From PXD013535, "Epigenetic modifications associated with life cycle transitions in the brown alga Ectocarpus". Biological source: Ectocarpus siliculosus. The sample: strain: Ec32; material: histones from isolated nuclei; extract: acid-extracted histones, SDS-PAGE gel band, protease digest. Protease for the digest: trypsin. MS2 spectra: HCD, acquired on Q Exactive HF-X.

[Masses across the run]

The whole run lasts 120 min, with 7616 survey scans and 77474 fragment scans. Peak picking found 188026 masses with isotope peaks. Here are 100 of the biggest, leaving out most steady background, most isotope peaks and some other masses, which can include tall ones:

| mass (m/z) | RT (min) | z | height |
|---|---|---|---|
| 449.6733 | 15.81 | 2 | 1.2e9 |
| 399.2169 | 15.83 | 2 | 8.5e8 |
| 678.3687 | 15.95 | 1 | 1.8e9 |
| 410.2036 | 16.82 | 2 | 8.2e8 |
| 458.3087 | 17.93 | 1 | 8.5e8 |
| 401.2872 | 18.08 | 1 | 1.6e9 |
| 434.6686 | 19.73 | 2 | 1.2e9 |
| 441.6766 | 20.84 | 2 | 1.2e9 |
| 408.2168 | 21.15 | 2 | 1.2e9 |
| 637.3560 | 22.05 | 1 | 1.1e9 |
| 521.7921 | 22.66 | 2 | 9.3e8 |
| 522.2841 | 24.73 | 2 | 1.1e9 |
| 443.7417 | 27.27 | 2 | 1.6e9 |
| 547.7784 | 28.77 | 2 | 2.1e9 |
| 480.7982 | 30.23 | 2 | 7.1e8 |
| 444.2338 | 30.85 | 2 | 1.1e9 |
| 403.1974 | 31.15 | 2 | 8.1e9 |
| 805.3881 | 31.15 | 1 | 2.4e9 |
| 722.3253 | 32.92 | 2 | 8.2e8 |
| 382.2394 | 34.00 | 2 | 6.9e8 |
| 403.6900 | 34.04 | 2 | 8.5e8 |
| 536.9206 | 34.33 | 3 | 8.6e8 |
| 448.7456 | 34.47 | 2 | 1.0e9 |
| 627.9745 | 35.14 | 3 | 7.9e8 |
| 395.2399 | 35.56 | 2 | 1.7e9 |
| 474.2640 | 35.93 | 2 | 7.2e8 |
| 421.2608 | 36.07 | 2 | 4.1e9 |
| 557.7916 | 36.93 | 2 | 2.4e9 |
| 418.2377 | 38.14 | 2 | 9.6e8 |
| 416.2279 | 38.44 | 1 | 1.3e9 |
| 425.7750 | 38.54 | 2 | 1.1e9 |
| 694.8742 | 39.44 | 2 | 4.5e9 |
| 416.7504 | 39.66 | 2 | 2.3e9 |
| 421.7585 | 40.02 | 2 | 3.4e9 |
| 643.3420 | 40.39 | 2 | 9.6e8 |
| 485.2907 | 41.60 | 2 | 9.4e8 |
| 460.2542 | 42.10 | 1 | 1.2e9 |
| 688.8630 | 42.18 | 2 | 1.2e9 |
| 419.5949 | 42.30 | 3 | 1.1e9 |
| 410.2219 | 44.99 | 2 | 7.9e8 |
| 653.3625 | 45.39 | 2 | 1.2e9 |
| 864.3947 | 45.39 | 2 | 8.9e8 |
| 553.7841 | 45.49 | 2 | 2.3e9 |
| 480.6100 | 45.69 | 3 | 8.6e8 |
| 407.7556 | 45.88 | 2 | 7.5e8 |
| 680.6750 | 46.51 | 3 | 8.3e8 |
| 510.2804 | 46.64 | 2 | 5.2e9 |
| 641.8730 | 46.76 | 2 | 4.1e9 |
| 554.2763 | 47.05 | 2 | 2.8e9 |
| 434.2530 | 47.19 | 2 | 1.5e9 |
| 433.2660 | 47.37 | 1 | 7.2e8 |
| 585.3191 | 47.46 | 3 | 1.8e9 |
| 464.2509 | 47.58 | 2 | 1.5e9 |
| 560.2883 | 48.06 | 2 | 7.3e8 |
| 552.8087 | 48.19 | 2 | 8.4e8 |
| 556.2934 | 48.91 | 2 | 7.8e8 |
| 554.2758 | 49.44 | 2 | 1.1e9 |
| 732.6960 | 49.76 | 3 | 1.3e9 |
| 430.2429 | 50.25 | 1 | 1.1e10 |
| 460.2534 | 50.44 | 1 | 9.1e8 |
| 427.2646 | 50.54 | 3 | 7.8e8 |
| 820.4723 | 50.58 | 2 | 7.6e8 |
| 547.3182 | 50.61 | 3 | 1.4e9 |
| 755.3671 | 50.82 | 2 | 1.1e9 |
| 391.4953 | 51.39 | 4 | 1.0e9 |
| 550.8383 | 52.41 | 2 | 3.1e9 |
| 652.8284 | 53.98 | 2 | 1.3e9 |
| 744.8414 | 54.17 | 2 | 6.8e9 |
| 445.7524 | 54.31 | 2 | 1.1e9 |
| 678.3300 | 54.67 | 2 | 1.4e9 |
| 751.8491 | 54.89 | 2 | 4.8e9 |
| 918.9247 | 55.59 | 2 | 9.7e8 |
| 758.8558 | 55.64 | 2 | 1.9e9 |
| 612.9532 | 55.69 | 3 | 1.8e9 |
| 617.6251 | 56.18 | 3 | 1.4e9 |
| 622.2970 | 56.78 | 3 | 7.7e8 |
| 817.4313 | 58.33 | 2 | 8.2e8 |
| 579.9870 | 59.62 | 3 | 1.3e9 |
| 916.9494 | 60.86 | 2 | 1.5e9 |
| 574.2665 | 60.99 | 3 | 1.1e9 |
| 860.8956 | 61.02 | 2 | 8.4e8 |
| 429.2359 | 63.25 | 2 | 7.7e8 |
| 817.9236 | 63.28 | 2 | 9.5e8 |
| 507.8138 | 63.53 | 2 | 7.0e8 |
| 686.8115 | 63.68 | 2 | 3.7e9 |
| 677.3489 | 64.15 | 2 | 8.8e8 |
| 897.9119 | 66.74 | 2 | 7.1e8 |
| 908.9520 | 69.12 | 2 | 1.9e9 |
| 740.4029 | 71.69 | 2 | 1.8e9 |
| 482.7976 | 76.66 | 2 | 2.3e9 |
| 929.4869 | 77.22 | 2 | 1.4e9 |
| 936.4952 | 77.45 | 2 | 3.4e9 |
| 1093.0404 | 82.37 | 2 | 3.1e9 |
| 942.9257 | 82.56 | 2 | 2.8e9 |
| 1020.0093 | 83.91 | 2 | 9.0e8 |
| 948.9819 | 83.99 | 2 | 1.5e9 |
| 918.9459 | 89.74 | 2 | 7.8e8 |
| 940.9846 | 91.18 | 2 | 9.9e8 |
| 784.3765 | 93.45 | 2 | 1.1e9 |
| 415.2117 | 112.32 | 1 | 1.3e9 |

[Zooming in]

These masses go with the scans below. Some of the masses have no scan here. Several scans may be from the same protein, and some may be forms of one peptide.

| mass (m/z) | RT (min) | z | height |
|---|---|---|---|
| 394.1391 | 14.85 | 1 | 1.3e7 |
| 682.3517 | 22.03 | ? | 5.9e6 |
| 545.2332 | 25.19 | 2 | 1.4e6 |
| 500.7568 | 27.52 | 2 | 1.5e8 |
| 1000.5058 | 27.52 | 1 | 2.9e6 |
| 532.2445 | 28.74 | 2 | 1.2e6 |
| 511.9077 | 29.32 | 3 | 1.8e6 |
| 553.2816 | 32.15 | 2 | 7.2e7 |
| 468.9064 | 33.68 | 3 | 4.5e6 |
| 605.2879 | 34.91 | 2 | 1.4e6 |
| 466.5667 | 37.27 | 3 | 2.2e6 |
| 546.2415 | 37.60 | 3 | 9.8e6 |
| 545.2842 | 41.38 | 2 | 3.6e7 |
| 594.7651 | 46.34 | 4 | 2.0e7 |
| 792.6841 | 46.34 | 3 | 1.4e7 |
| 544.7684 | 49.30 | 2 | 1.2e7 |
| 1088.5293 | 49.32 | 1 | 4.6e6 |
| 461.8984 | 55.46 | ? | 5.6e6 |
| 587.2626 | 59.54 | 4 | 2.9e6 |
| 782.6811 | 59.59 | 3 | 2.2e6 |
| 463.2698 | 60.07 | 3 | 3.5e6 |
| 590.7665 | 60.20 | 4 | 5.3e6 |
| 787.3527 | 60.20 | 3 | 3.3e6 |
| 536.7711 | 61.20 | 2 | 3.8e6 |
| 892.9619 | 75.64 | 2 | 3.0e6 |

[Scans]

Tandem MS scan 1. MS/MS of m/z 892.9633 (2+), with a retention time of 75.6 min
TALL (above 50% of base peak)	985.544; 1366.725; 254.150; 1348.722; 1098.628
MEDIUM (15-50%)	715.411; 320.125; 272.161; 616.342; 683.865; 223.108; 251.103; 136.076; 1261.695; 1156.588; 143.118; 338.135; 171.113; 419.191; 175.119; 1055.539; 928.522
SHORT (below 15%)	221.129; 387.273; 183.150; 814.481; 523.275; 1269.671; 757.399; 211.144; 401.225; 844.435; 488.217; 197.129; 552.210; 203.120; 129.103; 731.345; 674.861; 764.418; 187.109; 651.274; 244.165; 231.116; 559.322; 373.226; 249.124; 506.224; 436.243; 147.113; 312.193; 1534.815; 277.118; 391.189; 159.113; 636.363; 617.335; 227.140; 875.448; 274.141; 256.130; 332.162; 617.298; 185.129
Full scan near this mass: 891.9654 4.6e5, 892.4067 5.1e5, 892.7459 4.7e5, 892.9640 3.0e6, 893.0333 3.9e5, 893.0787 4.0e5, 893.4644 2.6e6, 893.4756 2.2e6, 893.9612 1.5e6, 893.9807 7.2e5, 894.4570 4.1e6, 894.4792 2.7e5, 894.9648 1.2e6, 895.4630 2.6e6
Rank 1: SYSVSYLGNVVGGDIVR
ID confidence: very strong, 99%
From: bleomycin hydrolase (Esi_0053_0069, D8LPS2)
Fragment matches: 175.119 (y1), 387.273 (y3), 559.322 (y5), 616.342 (y6), 715.411 (y7), 814.481 (y8), 928.522 (y9), 985.544 (y10), 1098.628 (y11), 1261.695 (y12), 1348.722 (y13), 674.861 (y13^2), 1534.815 (y15), 251.103 (b2), 338.135 (b3), 320.125 (b3-18), 419.191 (b4-18), 506.224 (b5-18), 223.108 (a2), 143.118 (int. LG-28), 159.113 (int. SV-28), 171.113 (int. LG), 187.109 (int. SV), 256.130 (int. SVS-18), 274.141 (int. SVS), 136.076 (Imm-Y)

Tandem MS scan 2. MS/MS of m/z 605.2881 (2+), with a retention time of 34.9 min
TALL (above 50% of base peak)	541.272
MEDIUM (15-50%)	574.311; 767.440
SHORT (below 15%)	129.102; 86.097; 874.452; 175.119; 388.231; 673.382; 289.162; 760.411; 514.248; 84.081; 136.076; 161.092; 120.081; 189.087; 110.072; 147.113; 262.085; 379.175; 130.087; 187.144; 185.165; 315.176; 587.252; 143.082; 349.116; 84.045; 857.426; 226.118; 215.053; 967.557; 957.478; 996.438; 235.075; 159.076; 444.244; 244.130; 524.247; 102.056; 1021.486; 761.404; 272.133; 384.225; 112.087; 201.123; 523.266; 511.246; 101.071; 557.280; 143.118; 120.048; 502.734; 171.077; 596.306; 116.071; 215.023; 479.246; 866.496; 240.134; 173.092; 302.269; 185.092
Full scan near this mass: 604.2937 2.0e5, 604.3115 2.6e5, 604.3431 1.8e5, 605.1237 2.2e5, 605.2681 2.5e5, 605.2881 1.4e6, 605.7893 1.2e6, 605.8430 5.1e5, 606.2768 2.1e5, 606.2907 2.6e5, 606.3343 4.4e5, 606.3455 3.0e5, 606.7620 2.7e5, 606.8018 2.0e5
Rank 1: TSM(ox)NSVWVNR
ID confidence: very strong, 99%
From: bleomycin hydrolase (Esi_0053_0069, D8LPS2)
Fragment matches: 175.119 (y1), 289.162 (y2), 388.231 (y3), 574.311 (y4), 673.382 (y5), 760.411 (y6), 874.452 (y7), 1021.486 (y8), 511.246 (y8^2), 189.087 (b2), 272.133 (y2-17), 557.280 (y4-17), 857.426 (y7-17), 479.246 (y8-64^2), 502.734 (y8-17^2), 171.077 (b2-18), 161.092 (a2), 349.116 (int. SM(ox)N), 112.087 (Imm-R-17)

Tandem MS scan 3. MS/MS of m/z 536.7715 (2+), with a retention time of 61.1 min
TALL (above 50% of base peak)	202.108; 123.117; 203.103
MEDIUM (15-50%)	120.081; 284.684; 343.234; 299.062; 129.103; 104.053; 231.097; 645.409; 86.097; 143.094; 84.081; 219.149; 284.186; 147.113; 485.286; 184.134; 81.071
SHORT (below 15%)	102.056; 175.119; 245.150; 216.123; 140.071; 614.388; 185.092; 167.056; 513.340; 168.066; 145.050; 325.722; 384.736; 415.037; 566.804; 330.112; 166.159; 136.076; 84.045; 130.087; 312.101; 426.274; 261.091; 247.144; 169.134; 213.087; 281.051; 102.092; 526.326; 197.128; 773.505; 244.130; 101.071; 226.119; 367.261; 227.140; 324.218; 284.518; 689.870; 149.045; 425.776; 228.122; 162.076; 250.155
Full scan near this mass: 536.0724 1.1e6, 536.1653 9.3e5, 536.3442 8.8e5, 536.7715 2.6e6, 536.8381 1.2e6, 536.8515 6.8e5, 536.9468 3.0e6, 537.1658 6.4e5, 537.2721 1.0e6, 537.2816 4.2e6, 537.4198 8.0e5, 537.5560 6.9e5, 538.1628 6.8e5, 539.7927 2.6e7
Rank 1: (pyro)-QSMETGLPVK
ID confidence: very strong, 99%
From: Inositol 2-dehydrogenase (Esi_0022_0162, D8LIK6)
Fragment matches: 147.113 (y1), 343.234 (y3), 513.340 (y5), 614.388 (y6), 330.112 (b3), 129.103 (y1-18), 130.087 (y1-17), 312.101 (b3-18), 84.045 (a1), 84.081 (Imm-K-17), 86.097 (Imm-L/I), 101.071 (Imm-Q), 102.056 (Imm-E), 104.053 (Imm-M)

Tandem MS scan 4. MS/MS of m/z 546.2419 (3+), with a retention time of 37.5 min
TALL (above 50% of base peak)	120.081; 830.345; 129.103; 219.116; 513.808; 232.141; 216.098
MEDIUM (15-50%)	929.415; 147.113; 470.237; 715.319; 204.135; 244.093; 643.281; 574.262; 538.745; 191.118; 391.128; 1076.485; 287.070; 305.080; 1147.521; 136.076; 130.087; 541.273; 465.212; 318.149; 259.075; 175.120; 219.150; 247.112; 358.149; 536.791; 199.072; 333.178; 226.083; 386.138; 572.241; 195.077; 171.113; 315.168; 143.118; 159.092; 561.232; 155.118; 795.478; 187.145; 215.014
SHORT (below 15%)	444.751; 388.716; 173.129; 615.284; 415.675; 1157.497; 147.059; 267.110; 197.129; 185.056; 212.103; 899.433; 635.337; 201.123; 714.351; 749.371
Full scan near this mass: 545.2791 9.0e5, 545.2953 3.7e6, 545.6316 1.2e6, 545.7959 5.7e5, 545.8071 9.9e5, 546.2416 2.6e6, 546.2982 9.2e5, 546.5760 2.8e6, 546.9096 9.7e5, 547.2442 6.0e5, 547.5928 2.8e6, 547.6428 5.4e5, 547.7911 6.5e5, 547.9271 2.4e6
Rank 1: NEM(ox)VAFVDC(pam)AHEGK
ID confidence: strong, 90%
From: Inositol 2-dehydrogenase (Esi_0022_0162, D8LIK6)
Fragment matches: 147.113 (y1), 204.135 (y2), 333.178 (y3), 470.237 (y4), 541.273 (y5), 715.319 (y6), 830.345 (y7), 415.675 (y7^2), 929.415 (y8), 465.212 (y8^2), 1076.485 (y9), 538.745 (y9^2), 1147.521 (y10), 574.262 (y10^2), 244.093 (b2), 391.128 (b3), 561.232 (b5), 129.103 (y1-18), 130.087 (y1-17), 315.168 (y3-18), 615.284 (y11-17^2), 226.083 (b2-18), 216.098 (a2), 143.118 (int. VA-28), 171.113 (int. VA), 219.116 (int. M(ox)V-28), 247.112 (int. M(ox)V), 267.110 (int. HE), 318.149 (int. M(ox)VA), 120.081 (Imm-F)

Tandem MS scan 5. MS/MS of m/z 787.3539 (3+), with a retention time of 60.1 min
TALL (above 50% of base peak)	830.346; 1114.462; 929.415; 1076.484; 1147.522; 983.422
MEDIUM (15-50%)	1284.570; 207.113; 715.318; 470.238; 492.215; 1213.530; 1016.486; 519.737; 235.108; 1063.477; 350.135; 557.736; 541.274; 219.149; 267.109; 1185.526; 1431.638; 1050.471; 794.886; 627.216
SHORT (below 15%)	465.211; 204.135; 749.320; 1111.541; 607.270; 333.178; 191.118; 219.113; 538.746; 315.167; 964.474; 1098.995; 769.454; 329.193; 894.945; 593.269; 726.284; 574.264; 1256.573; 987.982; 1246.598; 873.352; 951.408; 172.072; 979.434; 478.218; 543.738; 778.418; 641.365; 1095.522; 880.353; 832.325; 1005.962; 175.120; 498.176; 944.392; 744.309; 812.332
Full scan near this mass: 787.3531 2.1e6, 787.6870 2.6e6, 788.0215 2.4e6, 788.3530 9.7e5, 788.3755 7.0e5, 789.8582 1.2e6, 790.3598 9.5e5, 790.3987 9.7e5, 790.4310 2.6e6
Compared with scan 4, this peptide measures about 723.34 Da heavier. Recurring here: scan 4's y6, y7, y8, y8^2, y9, y9^2, y10 and y10^2. Moved by the same mass: that scan's b3 to 1114.462 (b9 here), b5 to 1284.570 (b11 here).
Rank 1: YADAYRNEMVAFVDC(pam)AHEGK
ID confidence: strong, 90%
From: Inositol 2-dehydrogenase (Esi_0022_0162, D8LIK6)
Fragment matches: 204.135 (y2), 333.178 (y3), 470.238 (y4), 541.274 (y5), 715.318 (y6), 830.346 (y7), 929.415 (y8), 465.211 (y8^2), 1076.484 (y9), 538.746 (y9^2), 1147.522 (y10), 574.264 (y10^2), 1246.598 (y11), 1005.962 (y17^2), 1063.477 (y18^2), 1098.995 (y19^2), 235.108 (b2), 350.135 (b3), 983.422 (b8), 492.215 (b8^2), 1114.462 (b9), 557.736 (b9^2), 1213.530 (b10), 607.270 (b10^2), 1284.570 (b11), 1431.638 (b12), 315.167 (y3-18), 812.332 (y7-18), 207.113 (a2), 1256.573 (a11), 191.118 (int. AF-28), 219.113 (int. AF), 267.109 (int. HE), 498.176 (int. DC(pam)AH)

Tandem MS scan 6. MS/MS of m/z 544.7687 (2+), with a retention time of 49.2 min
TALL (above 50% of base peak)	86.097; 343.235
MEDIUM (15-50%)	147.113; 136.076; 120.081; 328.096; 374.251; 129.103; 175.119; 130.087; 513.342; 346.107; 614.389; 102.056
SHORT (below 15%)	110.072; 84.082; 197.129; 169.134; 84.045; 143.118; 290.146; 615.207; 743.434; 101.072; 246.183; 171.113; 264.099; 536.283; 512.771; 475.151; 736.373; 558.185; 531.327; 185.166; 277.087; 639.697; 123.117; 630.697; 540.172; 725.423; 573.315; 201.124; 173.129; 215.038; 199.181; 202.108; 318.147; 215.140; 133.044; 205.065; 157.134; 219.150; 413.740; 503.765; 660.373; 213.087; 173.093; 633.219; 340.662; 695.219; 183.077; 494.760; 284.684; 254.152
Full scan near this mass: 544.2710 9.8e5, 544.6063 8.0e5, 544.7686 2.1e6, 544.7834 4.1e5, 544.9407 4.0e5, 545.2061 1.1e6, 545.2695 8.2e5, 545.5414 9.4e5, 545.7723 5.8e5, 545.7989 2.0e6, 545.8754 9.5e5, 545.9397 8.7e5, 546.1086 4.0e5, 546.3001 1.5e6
Relative to scan 3, this peptide measures about 15.99 Da heavier. Shared peaks include that scan's y1, y3, y5 and y6. Shifted by that mass: scan 3's b3 to 346.107.
Rank 1: (pyro)-QSM(ox)ETGLPVK
ID confidence: very strong, 99%
From: Inositol 2-dehydrogenase (Esi_0022_0162, D8LIK6)
Fragment matches: 147.113 (y1), 246.183 (y2), 343.235 (y3), 513.342 (y5), 614.389 (y6), 743.434 (y7), 346.107 (b3), 475.151 (b4), 633.219 (b6), 129.103 (y1-18), 130.087 (y1-17), 725.423 (y7-18), 328.096 (b3-18), 558.185 (b5-18), 615.207 (b6-18), 84.045 (a1), 512.771 (p-64^2), 143.118 (int. GL-28), 169.134 (int. PV-28), 171.113 (int. GL), 197.129 (int. PV), 277.087 (int. M(ox)E), 84.082 (Imm-K-17), 86.097 (Imm-L/I), 101.072 (Imm-Q), 102.056 (Imm-E)

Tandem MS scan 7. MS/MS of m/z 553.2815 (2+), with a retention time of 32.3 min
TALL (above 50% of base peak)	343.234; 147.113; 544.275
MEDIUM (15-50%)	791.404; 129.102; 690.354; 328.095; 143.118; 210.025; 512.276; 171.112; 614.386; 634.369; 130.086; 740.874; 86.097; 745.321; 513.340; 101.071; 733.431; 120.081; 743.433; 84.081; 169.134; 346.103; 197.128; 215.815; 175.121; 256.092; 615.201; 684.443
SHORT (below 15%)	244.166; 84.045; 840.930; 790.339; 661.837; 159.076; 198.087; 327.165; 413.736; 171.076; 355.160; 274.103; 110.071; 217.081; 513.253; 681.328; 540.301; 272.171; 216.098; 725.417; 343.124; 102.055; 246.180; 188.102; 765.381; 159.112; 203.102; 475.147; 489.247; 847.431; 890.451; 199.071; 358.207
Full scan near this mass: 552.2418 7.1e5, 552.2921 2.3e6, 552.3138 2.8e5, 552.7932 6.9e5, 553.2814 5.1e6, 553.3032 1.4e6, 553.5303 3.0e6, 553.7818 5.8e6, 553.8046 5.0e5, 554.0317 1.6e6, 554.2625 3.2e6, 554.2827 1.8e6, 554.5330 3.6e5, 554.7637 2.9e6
Compared with scan 6, this peptide measures about 17.03 Da heavier. Shared peaks include that scan's y1, y2, y3, y5, y6 and y7.
Rank 1: QSM(ox)ETGLPVK
ID confidence: very strong, 99%
From: Inositol 2-dehydrogenase (Esi_0022_0162, D8LIK6)
Fragment matches: 147.113 (y1), 246.180 (y2), 343.234 (y3), 513.340 (y5), 614.386 (y6), 743.433 (y7), 890.451 (y8), 489.247 (y9^2), 216.098 (b2), 129.102 (y1-18), 130.086 (y1-17), 725.417 (y7-18), 198.087 (b2-18), 199.071 (b2-17), 346.103 (b3-17), 475.147 (b4-17), 745.321 (b7-18), 101.071 (a1), 188.102 (a2), 544.275 (p-18^2), 84.045 (Imm-E-18), 84.081 (Imm-K-17), 86.097 (Imm-L/I), 102.055 (Imm-E)

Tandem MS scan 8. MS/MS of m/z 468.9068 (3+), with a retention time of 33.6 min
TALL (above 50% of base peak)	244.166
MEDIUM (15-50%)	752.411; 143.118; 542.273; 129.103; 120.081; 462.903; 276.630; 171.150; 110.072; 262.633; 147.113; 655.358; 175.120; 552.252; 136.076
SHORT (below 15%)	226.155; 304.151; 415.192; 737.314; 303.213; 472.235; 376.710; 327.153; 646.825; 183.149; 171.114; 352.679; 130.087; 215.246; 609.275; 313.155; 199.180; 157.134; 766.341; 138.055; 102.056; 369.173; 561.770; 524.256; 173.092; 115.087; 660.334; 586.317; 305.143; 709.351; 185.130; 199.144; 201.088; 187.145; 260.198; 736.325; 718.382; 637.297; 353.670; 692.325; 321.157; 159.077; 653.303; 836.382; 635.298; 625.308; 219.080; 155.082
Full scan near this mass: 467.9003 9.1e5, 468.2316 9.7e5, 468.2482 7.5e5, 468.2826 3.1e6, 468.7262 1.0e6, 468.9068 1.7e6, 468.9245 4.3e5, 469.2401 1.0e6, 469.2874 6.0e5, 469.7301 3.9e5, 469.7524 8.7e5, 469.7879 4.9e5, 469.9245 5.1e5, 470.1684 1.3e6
Rank 1: REEHTPLGFYR
ID confidence: very strong, 99%
From: bleomycin hydrolase (Esi_0053_0069, D8LPS2)
Fragment matches: 175.120 (y1), 542.273 (y4), 655.358 (y5), 752.411 (y6), 376.710 (y6^2), 415.192 (b3), 552.252 (b4), 276.630 (b4^2), 653.303 (b5), 327.153 (b5^2), 321.157 (y2-17), 635.298 (b5-18), 524.256 (a4), 625.308 (a5), 462.903 (p-18^3), 102.056 (Imm-E), 110.072 (Imm-H), 120.081 (Imm-F), 136.076 (Imm-Y)

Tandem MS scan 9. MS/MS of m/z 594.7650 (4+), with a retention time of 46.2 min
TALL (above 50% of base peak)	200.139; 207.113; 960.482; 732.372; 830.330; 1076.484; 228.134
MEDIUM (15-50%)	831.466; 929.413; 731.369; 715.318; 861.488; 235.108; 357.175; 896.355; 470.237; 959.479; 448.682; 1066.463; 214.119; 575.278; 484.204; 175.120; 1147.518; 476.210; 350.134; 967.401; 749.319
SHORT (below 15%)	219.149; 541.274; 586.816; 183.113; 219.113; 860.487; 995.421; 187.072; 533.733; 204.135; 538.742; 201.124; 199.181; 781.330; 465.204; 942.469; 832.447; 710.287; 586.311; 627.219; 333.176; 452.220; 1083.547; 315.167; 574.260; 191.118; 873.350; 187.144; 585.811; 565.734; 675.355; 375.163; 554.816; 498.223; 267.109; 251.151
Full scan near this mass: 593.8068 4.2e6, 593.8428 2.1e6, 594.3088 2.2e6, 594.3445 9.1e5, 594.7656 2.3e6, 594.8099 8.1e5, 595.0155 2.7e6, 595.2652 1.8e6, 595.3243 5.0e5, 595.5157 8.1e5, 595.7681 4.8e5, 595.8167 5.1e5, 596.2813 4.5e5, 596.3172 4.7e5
Relative to scan 5, the neutral mass is about 15.99 Da heavier. The peaks in common include scan 5's y5, y6, y8, y8^2, y9, y9^2, y10 and y10^2. Moved by the same mass, divided by the ion's charge: scan 5's b9^2 to 565.734.
Rank 1: YADAYRNEM(ox)VAFVDC(pam)AHEGK
ID confidence: moderate, 75%
Could also be: something unlisted - very weak, 25%
From: Inositol 2-dehydrogenase (Esi_0022_0162, D8LIK6), if the peptide is right
Fragment matches: 204.135 (y2), 333.176 (y3), 470.237 (y4), 541.274 (y5), 715.318 (y6), 929.413 (y8), 465.204 (y8^2), 1076.484 (y9), 538.742 (y9^2), 1147.518 (y10), 574.260 (y10^2), 235.108 (b2), 350.134 (b3), 565.734 (b9^2), 315.167 (y3-18), 452.220 (y4-18), 1066.463 (b9-64), 207.113 (a2)

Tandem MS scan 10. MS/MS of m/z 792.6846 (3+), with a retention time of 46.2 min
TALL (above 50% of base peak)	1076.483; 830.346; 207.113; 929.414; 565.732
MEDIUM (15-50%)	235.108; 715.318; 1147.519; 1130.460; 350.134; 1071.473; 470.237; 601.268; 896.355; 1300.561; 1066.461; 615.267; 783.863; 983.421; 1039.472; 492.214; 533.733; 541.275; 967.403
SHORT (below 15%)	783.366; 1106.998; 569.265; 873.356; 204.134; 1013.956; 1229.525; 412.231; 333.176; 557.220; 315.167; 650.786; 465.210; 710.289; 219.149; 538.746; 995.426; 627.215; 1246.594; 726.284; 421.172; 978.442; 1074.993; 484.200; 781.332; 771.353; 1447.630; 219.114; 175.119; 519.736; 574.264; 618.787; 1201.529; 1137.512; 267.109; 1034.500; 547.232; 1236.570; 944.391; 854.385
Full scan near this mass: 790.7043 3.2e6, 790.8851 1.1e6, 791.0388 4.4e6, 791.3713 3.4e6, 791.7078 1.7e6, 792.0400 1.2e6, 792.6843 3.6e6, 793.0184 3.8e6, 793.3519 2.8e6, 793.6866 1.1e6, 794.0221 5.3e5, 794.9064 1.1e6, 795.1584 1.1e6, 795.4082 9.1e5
Against scan 5, the neutral mass is about 15.99 Da heavier. Shared peaks include that scan's y7, y8, y8^2, y9, y9^2, y10, y10^2 and y11. Shifted by that mass, divided by the ion's charge: that scan's b9 to 1130.460, b9^2 to 565.732, b10 to 1229.525, b10^2 to 615.267, b11 to 1300.561.
Rank 1: YADAYRNEM(ox)VAFVDC(pam)AHEGK
ID confidence: moderate, 75%
Could also be: something unlisted - very weak, 25%
From: Inositol 2-dehydrogenase (Esi_0022_0162, D8LIK6), if the peptide is right
Fragment matches: 204.134 (y2), 333.176 (y3), 470.237 (y4), 541.275 (y5), 715.318 (y6), 830.346 (y7), 929.414 (y8), 465.210 (y8^2), 1076.483 (y9), 538.746 (y9^2), 1147.519 (y10), 574.264 (y10^2), 1246.594 (y11), 978.442 (y16^2), 1013.956 (y17^2), 1071.473 (y18^2), 1106.998 (y19^2), 235.108 (b2), 350.134 (b3), 421.172 (b4), 854.385 (b7), 983.421 (b8), 492.214 (b8^2), 1130.460 (b9), 565.732 (b9^2), 1229.525 (b10), 615.267 (b10^2), 1300.561 (b11), 650.786 (b11^2), 1447.630 (b12), 315.167 (y3-18), 1039.472 (y18-64^2), 1074.993 (y19-64^2), 1066.461 (b9-64), 557.220 (b9-17^2), 1236.570 (b11-64), 207.113 (a2), 1201.529 (a10), 771.353 (p-64^3), 219.114 (int. AF), 267.109 (int. HE), 547.232 (int. RNEM(ox))

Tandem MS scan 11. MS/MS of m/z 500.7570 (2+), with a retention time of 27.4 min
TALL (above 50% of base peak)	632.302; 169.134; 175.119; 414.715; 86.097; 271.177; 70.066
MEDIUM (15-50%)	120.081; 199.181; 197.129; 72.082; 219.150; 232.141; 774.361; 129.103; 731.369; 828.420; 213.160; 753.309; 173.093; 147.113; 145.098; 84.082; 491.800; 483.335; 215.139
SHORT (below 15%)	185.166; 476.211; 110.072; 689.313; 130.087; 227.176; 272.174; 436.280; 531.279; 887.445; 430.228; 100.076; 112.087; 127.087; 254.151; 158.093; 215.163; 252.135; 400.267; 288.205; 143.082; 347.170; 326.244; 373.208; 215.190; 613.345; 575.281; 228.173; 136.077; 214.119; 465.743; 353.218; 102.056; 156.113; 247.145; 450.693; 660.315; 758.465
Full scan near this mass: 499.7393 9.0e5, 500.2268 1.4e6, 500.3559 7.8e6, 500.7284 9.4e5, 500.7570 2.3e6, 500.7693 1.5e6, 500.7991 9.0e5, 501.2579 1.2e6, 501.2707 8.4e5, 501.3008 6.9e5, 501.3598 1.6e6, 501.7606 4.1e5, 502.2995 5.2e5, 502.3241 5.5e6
Rank 1: ATPVGVEDGR
ID confidence: very strong, 99%
From: Inositol 2-dehydrogenase (Esi_0022_0162, D8LIK6)
Fragment matches: 175.119 (y1), 232.141 (y2), 347.170 (y3), 476.211 (y4), 575.281 (y5), 632.302 (y6), 731.369 (y7), 828.420 (y8), 414.715 (y8^2), 173.093 (b2), 158.093 (y1-17), 252.135 (b3-18), 145.098 (a2), 254.151 (int. PVG), 353.218 (int. PVGV), 70.066 (Imm-P), 72.082 (Imm-V), 102.056 (Imm-E), 112.087 (Imm-R-17)

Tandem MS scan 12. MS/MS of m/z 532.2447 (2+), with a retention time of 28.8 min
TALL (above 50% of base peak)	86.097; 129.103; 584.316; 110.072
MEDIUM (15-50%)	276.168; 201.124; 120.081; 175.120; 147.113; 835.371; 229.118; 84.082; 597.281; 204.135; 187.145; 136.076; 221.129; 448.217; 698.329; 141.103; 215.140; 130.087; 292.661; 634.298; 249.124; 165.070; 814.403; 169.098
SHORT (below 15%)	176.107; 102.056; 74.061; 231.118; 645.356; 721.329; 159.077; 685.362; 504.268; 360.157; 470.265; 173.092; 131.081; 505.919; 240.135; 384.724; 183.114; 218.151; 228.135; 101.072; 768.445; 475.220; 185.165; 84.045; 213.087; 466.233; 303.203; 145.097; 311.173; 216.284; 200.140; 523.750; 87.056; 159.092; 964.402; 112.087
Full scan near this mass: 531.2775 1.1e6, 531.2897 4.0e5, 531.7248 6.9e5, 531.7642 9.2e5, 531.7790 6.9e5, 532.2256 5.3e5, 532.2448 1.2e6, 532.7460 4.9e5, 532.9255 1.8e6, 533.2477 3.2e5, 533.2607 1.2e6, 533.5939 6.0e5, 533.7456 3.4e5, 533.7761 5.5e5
Rank 1: VENSWGDTR
ID confidence: very strong, 99%
From: bleomycin hydrolase (Esi_0053_0069, D8LPS2)
Fragment matches: 175.120 (y1), 276.168 (y2), 448.217 (y4), 634.298 (y5), 721.329 (y6), 835.371 (y7), 229.118 (b2), 201.124 (a2), 74.061 (Imm-T), 84.045 (Imm-E-18), 87.056 (Imm-N), 102.056 (Imm-E), 112.087 (Imm-R-17), 159.092 (Imm-W)

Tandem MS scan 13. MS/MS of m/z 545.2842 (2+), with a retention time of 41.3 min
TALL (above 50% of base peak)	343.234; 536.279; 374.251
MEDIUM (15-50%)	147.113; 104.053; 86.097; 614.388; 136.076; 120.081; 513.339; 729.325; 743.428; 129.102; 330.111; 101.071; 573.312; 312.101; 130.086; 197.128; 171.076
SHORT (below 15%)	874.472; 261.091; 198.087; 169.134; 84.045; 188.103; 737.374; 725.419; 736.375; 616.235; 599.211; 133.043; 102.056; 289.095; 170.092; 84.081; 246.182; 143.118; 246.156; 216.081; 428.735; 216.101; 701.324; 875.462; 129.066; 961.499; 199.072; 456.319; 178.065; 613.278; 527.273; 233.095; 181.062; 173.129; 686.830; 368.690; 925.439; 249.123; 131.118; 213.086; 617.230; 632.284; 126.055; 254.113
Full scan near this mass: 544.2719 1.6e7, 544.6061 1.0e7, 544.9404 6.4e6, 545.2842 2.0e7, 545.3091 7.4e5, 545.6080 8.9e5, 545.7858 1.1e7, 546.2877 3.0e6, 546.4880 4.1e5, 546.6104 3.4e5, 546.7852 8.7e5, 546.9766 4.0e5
Relative to scan 7, this peptide measures about 15.99 Da lighter. Shared peaks include scan 7's b2, y1, y2, y3, y5, y6 and y7. Shifted by that mass: scan 7's y8 to 874.472.
Rank 1: QSMETGLPVK
ID confidence: very strong, 99%
From: Inositol 2-dehydrogenase (Esi_0022_0162, D8LIK6)
Fragment matches: 147.113 (y1), 246.182 (y2), 343.234 (y3), 456.319 (y4), 513.339 (y5), 614.388 (y6), 743.428 (y7), 874.472 (y8), 961.499 (y9), 216.101 (b2), 129.102 (y1-18), 130.086 (y1-17), 725.419 (y7-18), 428.735 (y8-18^2), 198.087 (b2-18), 199.072 (b2-17), 330.111 (b3-17), 616.235 (b6-18), 617.230 (b6-17), 729.325 (b7-18), 925.439 (b9-18), 101.071 (a1), 188.103 (a2), 536.279 (p-18^2), 169.134 (int. PV-28), 197.128 (int. PV), 233.095 (int. ME-28), 261.091 (int. ME), 84.045 (Imm-E-18), 84.081 (Imm-K-17), 86.097 (Imm-L/I), 102.056 (Imm-E), 104.053 (Imm-M)

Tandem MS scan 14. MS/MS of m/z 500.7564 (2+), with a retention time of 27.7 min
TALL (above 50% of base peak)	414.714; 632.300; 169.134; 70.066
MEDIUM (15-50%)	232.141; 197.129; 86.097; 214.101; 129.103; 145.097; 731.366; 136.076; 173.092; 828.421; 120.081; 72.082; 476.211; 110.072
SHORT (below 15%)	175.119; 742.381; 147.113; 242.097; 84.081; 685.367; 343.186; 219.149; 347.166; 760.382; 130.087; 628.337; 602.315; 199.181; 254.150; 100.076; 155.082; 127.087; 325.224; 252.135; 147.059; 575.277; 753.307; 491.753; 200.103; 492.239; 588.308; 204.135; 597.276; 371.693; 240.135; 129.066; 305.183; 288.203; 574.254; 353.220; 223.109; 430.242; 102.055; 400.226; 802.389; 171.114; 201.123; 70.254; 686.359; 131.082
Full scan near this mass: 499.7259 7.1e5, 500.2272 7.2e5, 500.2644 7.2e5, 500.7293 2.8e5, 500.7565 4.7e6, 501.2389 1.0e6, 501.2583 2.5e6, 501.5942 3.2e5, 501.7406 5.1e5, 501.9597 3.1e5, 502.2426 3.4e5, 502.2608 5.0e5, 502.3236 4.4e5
Same precursor as scan 11 and at about the same time. Shared peaks include that scan's y2, y3, y4, y5, y6, y7, y8 and y8^2.
Rank 1: ATPVGVEDGR
ID confidence: very strong, 99%
From: Inositol 2-dehydrogenase (Esi_0022_0162, D8LIK6)
Fragment matches: 175.119 (y1), 232.141 (y2), 347.166 (y3), 476.211 (y4), 575.277 (y5), 632.300 (y6), 731.366 (y7), 828.421 (y8), 414.714 (y8^2), 173.092 (b2), 155.082 (b2-18), 252.135 (b3-18), 145.097 (a2), 491.753 (p-18^2), 492.239 (p-17^2), 169.134 (int. PV-28), 197.129 (int. PV), 254.150 (int. PVG), 353.220 (int. PVGV), 70.066 (Imm-P), 72.082 (Imm-V), 102.055 (Imm-E)

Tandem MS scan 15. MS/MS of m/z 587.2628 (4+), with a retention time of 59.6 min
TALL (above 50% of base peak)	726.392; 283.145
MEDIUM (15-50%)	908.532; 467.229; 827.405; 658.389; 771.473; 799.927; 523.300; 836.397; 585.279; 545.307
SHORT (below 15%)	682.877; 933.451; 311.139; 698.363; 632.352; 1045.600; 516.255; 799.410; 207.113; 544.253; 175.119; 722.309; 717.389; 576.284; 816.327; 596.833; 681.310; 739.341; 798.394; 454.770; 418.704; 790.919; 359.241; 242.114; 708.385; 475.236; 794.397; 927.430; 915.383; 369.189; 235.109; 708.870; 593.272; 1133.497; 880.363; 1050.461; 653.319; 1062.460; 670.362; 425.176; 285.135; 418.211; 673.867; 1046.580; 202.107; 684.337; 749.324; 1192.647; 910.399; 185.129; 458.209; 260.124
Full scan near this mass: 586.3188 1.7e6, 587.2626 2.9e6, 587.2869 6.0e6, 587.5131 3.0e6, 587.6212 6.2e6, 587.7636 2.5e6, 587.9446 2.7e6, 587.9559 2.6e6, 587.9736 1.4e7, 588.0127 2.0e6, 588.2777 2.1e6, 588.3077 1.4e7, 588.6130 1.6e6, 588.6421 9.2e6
Relative to scan 5, the neutral mass is about 14.02 Da lighter. Shared peaks include that scan's b2. Moved by the same mass, divided by the ion's charge: scan 5's y7 to 816.327, y8 to 915.383, y8^2 to 458.209, y9 to 1062.460, y10 to 1133.497.
Rank 1: YADAYRNEMVAFVDC(cam)AHEGK
ID confidence: strong, 90%
From: Inositol 2-dehydrogenase (Esi_0022_0162, D8LIK6)
Fragment matches: 816.327 (y7), 915.383 (y8), 458.209 (y8^2), 1062.460 (y9), 1133.497 (y10), 235.109 (b2), 722.309 (b6-18), 207.113 (a2)
Likely co-fragmented peptide: YFSTAFHHILGEAIR [z=3] - 175.119 (y1), 311.139 (b2), 359.241 (y3), 658.389 (y6), 771.473 (y7), 908.532 (y8), 1192.647 (y10)

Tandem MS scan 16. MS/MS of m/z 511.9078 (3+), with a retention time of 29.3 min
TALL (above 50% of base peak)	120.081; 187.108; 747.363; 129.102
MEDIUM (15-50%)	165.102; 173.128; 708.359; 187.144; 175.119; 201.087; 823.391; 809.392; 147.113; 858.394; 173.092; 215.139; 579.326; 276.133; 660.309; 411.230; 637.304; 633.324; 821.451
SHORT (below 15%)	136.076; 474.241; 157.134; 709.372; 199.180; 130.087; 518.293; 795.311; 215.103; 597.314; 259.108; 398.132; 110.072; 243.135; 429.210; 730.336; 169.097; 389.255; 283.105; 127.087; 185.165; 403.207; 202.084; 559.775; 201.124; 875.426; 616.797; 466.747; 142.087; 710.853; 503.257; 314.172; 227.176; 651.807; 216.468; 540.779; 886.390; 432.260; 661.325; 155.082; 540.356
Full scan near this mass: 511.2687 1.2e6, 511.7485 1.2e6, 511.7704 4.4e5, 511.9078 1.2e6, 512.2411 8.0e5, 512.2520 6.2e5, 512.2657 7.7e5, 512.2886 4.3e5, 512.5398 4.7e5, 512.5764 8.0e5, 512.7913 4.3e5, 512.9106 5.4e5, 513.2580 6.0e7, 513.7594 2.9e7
Rank 1: DVSNSFNHHYSVK
ID confidence: strong, 90%
From: bleomycin hydrolase (Esi_0053_0069, D8LPS2)
Fragment matches: 147.113 (y1), 633.324 (y5), 559.775 (y9^2), 616.797 (y10^2), 660.309 (y11^2), 215.103 (b2), 129.102 (y1-18), 130.087 (y1-17), 651.807 (y11-17^2), 187.108 (a2), 110.072 (Imm-H), 120.081 (Imm-F), 136.076 (Imm-Y)

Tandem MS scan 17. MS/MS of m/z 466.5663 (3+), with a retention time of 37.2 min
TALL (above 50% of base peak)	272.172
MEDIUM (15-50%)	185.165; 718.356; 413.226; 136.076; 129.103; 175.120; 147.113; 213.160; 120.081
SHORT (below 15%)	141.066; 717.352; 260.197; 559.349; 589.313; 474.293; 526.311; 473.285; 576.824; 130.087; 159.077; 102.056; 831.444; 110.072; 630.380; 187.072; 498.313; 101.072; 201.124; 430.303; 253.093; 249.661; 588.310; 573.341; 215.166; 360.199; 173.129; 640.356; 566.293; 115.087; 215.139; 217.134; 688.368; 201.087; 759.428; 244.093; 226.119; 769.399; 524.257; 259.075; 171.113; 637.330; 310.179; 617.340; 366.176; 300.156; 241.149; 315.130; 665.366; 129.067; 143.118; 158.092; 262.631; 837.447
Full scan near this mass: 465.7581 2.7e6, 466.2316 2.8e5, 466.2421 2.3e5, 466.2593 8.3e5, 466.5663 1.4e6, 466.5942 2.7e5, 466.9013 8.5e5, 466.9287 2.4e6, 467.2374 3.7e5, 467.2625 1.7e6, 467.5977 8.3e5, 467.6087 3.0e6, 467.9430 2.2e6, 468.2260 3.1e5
Rank 1: ADQM(ox)VSIIHDPR
ID confidence: very strong, 99%
From: bleomycin hydrolase (Esi_0053_0069, D8LPS2)
Fragment matches: 175.120 (y1), 272.172 (y2), 524.257 (y4), 262.631 (y4^2), 837.447 (y7), 187.072 (b2), 315.130 (b3), 158.092 (y1-17), 159.077 (a2), 366.176 (int. IHD), 101.072 (Imm-Q), 110.072 (Imm-H)
Likely co-fragmented peptide: ARANINEAEAVIK [z=3] - 147.113 (y1), 260.197 (y2), 413.226 (b4), 430.303 (y4), 526.311 (b5), 630.380 (y6), 640.356 (b6), 759.428 (y7), 769.399 (b7)

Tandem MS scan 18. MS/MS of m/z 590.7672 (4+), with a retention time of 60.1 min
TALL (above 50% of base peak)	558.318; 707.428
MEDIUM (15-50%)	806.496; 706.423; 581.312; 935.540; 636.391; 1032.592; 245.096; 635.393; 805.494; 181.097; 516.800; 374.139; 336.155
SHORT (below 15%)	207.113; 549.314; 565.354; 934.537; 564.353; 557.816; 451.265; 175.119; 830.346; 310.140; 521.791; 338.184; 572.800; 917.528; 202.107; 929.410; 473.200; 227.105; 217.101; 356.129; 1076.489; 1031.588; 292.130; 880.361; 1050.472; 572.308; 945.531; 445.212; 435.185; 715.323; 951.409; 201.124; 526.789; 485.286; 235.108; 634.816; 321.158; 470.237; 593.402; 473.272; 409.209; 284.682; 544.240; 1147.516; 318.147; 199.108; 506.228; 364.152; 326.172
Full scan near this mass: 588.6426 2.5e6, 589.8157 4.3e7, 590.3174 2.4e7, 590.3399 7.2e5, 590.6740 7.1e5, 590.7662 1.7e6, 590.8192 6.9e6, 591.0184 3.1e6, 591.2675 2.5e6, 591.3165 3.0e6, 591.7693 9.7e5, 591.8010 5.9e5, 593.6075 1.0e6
Rank 1: YADAYRNEMVAFVDC(pam)AHEGK
ID confidence: very weak, 35%
Could also be: something unlisted - moderate, 65%
From: Inositol 2-dehydrogenase (Esi_0022_0162, D8LIK6), if the peptide is right
Fragment matches: 470.237 (y4), 181.097 (y5^3), 715.323 (y6), 830.346 (y7), 929.410 (y8), 1076.489 (y9), 1147.516 (y10), 235.108 (b2), 227.105 (y4-17^2), 217.101 (b2-18), 207.113 (a2)

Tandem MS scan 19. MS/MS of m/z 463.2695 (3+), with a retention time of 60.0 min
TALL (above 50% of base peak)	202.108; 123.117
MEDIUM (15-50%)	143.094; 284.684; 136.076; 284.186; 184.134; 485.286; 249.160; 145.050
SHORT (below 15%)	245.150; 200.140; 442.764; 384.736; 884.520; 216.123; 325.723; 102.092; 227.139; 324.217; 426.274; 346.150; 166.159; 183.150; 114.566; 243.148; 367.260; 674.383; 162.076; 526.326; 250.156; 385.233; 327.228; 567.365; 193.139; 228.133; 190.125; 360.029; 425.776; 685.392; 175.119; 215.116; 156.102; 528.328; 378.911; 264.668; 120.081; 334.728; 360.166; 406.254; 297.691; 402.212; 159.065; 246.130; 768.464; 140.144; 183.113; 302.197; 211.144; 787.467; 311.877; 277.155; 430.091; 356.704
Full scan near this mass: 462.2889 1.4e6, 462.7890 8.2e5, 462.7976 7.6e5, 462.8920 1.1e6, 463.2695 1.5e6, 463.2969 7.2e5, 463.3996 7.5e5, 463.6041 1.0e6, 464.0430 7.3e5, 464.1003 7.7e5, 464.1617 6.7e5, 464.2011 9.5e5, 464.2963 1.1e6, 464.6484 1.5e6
Rank 1: YINLPIEELKR
ID confidence: very strong, 99%
From: bleomycin hydrolase (Esi_0053_0069, D8LPS2)
Fragment matches: 175.119 (y1), 674.383 (y5), 787.467 (y6), 884.520 (y7), 442.764 (y7^2), 277.155 (b2), 200.140 (y3-17^2), 385.233 (y6-18^2), 249.160 (a2), 136.076 (Imm-Y)

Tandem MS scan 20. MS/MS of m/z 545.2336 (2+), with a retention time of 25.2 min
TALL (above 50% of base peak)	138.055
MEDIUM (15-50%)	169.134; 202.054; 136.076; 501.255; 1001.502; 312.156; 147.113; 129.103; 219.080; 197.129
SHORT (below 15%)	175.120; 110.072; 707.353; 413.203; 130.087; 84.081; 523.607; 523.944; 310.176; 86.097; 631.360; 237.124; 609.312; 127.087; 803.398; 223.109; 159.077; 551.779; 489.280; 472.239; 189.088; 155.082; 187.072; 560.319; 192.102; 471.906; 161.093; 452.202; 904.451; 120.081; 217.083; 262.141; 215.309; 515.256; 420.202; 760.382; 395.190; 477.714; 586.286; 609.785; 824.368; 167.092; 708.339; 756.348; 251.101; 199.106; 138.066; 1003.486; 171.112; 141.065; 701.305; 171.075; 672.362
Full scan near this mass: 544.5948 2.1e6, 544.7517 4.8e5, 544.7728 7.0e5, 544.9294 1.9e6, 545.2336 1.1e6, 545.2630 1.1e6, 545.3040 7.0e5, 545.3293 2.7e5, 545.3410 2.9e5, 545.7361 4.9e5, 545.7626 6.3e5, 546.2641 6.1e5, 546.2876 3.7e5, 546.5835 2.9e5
Rank 1: ADM(ox)M(ox)AEVYK
ID confidence: strong, 90%
From: bleomycin hydrolase (Esi_0053_0069, D8LPS2)
Fragment matches: 147.113 (y1), 310.176 (y2), 756.348 (y6), 452.202 (y7^2), 187.072 (b2), 129.103 (y1-18), 130.087 (y1-17), 420.202 (y7-64^2), 159.077 (a2), 84.081 (Imm-K-17), 136.076 (Imm-Y)

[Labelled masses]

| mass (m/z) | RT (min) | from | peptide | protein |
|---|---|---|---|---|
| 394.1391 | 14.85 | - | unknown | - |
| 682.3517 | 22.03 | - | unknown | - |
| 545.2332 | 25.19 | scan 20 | ADM(ox)M(ox)AEVYK | bleomycin hydrolase (D8LPS2) |
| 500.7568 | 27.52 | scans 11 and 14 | ATPVGVEDGR | Inositol 2-dehydrogenase (D8LIK6) |
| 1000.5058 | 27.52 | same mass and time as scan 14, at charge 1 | ATPVGVEDGR | Inositol 2-dehydrogenase (D8LIK6) |
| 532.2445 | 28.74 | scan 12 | VENSWGDTR | bleomycin hydrolase (D8LPS2) |
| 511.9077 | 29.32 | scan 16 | DVSNSFNHHYSVK | bleomycin hydrolase (D8LPS2) |
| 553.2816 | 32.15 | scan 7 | QSM(ox)ETGLPVK | Inositol 2-dehydrogenase (D8LIK6) |
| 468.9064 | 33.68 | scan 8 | REEHTPLGFYR | bleomycin hydrolase (D8LPS2) |
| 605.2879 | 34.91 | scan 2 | TSM(ox)NSVWVNR | bleomycin hydrolase (D8LPS2) |
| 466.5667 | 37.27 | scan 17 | ADQM(ox)VSIIHDPR | bleomycin hydrolase (D8LPS2) |
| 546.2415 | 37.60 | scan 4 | NEM(ox)VAFVDC(pam)AHEGK | Inositol 2-dehydrogenase (D8LIK6) |
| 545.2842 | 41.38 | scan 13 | QSMETGLPVK | Inositol 2-dehydrogenase (D8LIK6) |
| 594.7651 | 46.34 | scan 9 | YADAYRNEM(ox)VAFVDC(pam)AHEGK (uncertain) | Inositol 2-dehydrogenase (D8LIK6), if the peptide is right |
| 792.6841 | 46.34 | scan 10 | YADAYRNEM(ox)VAFVDC(pam)AHEGK (uncertain) | Inositol 2-dehydrogenase (D8LIK6), if the peptide is right |
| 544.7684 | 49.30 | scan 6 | (pyro)-QSM(ox)ETGLPVK | Inositol 2-dehydrogenase (D8LIK6) |
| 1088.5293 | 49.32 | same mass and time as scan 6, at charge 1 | (pyro)-QSM(ox)ETGLPVK | Inositol 2-dehydrogenase (D8LIK6) |
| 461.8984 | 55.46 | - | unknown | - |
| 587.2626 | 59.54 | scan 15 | YADAYRNEMVAFVDC(cam)AHEGK | Inositol 2-dehydrogenase (D8LIK6) |
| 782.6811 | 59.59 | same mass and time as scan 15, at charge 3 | YADAYRNEMVAFVDC(cam)AHEGK | Inositol 2-dehydrogenase (D8LIK6) |
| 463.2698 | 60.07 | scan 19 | YINLPIEELKR | bleomycin hydrolase (D8LPS2) |
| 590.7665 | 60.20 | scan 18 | YADAYRNEMVAFVDC(pam)AHEGK (only a guess) | Inositol 2-dehydrogenase (D8LIK6), if the peptide is right |
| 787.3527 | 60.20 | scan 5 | YADAYRNEMVAFVDC(pam)AHEGK | Inositol 2-dehydrogenase (D8LIK6) |
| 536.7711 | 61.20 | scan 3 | (pyro)-QSMETGLPVK | Inositol 2-dehydrogenase (D8LIK6) |
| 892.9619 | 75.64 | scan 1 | SYSVSYLGNVVGGDIVR | bleomycin hydrolase (D8LPS2) |

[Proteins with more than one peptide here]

- Scans 1, 2, 8, 12, 16, 17, 19 and 20: 8 peptides of bleomycin hydrolase (Esi_0053_0069, D8LPS2). These scans cover residues 56-68, 180-189, 220-228, 257-267, 274-285, 291-318 and 400-408 of its 490 residues.
- Scans 3, 4, 5, 6, 7, 11, 13, 14 and 15: 4 peptides of Inositol 2-dehydrogenase (Esi_0022_0162, D8LIK6). These scans cover residues 283-312 and 323-332 of its 337 residues. Scans 9, 10 and 18 may belong here too.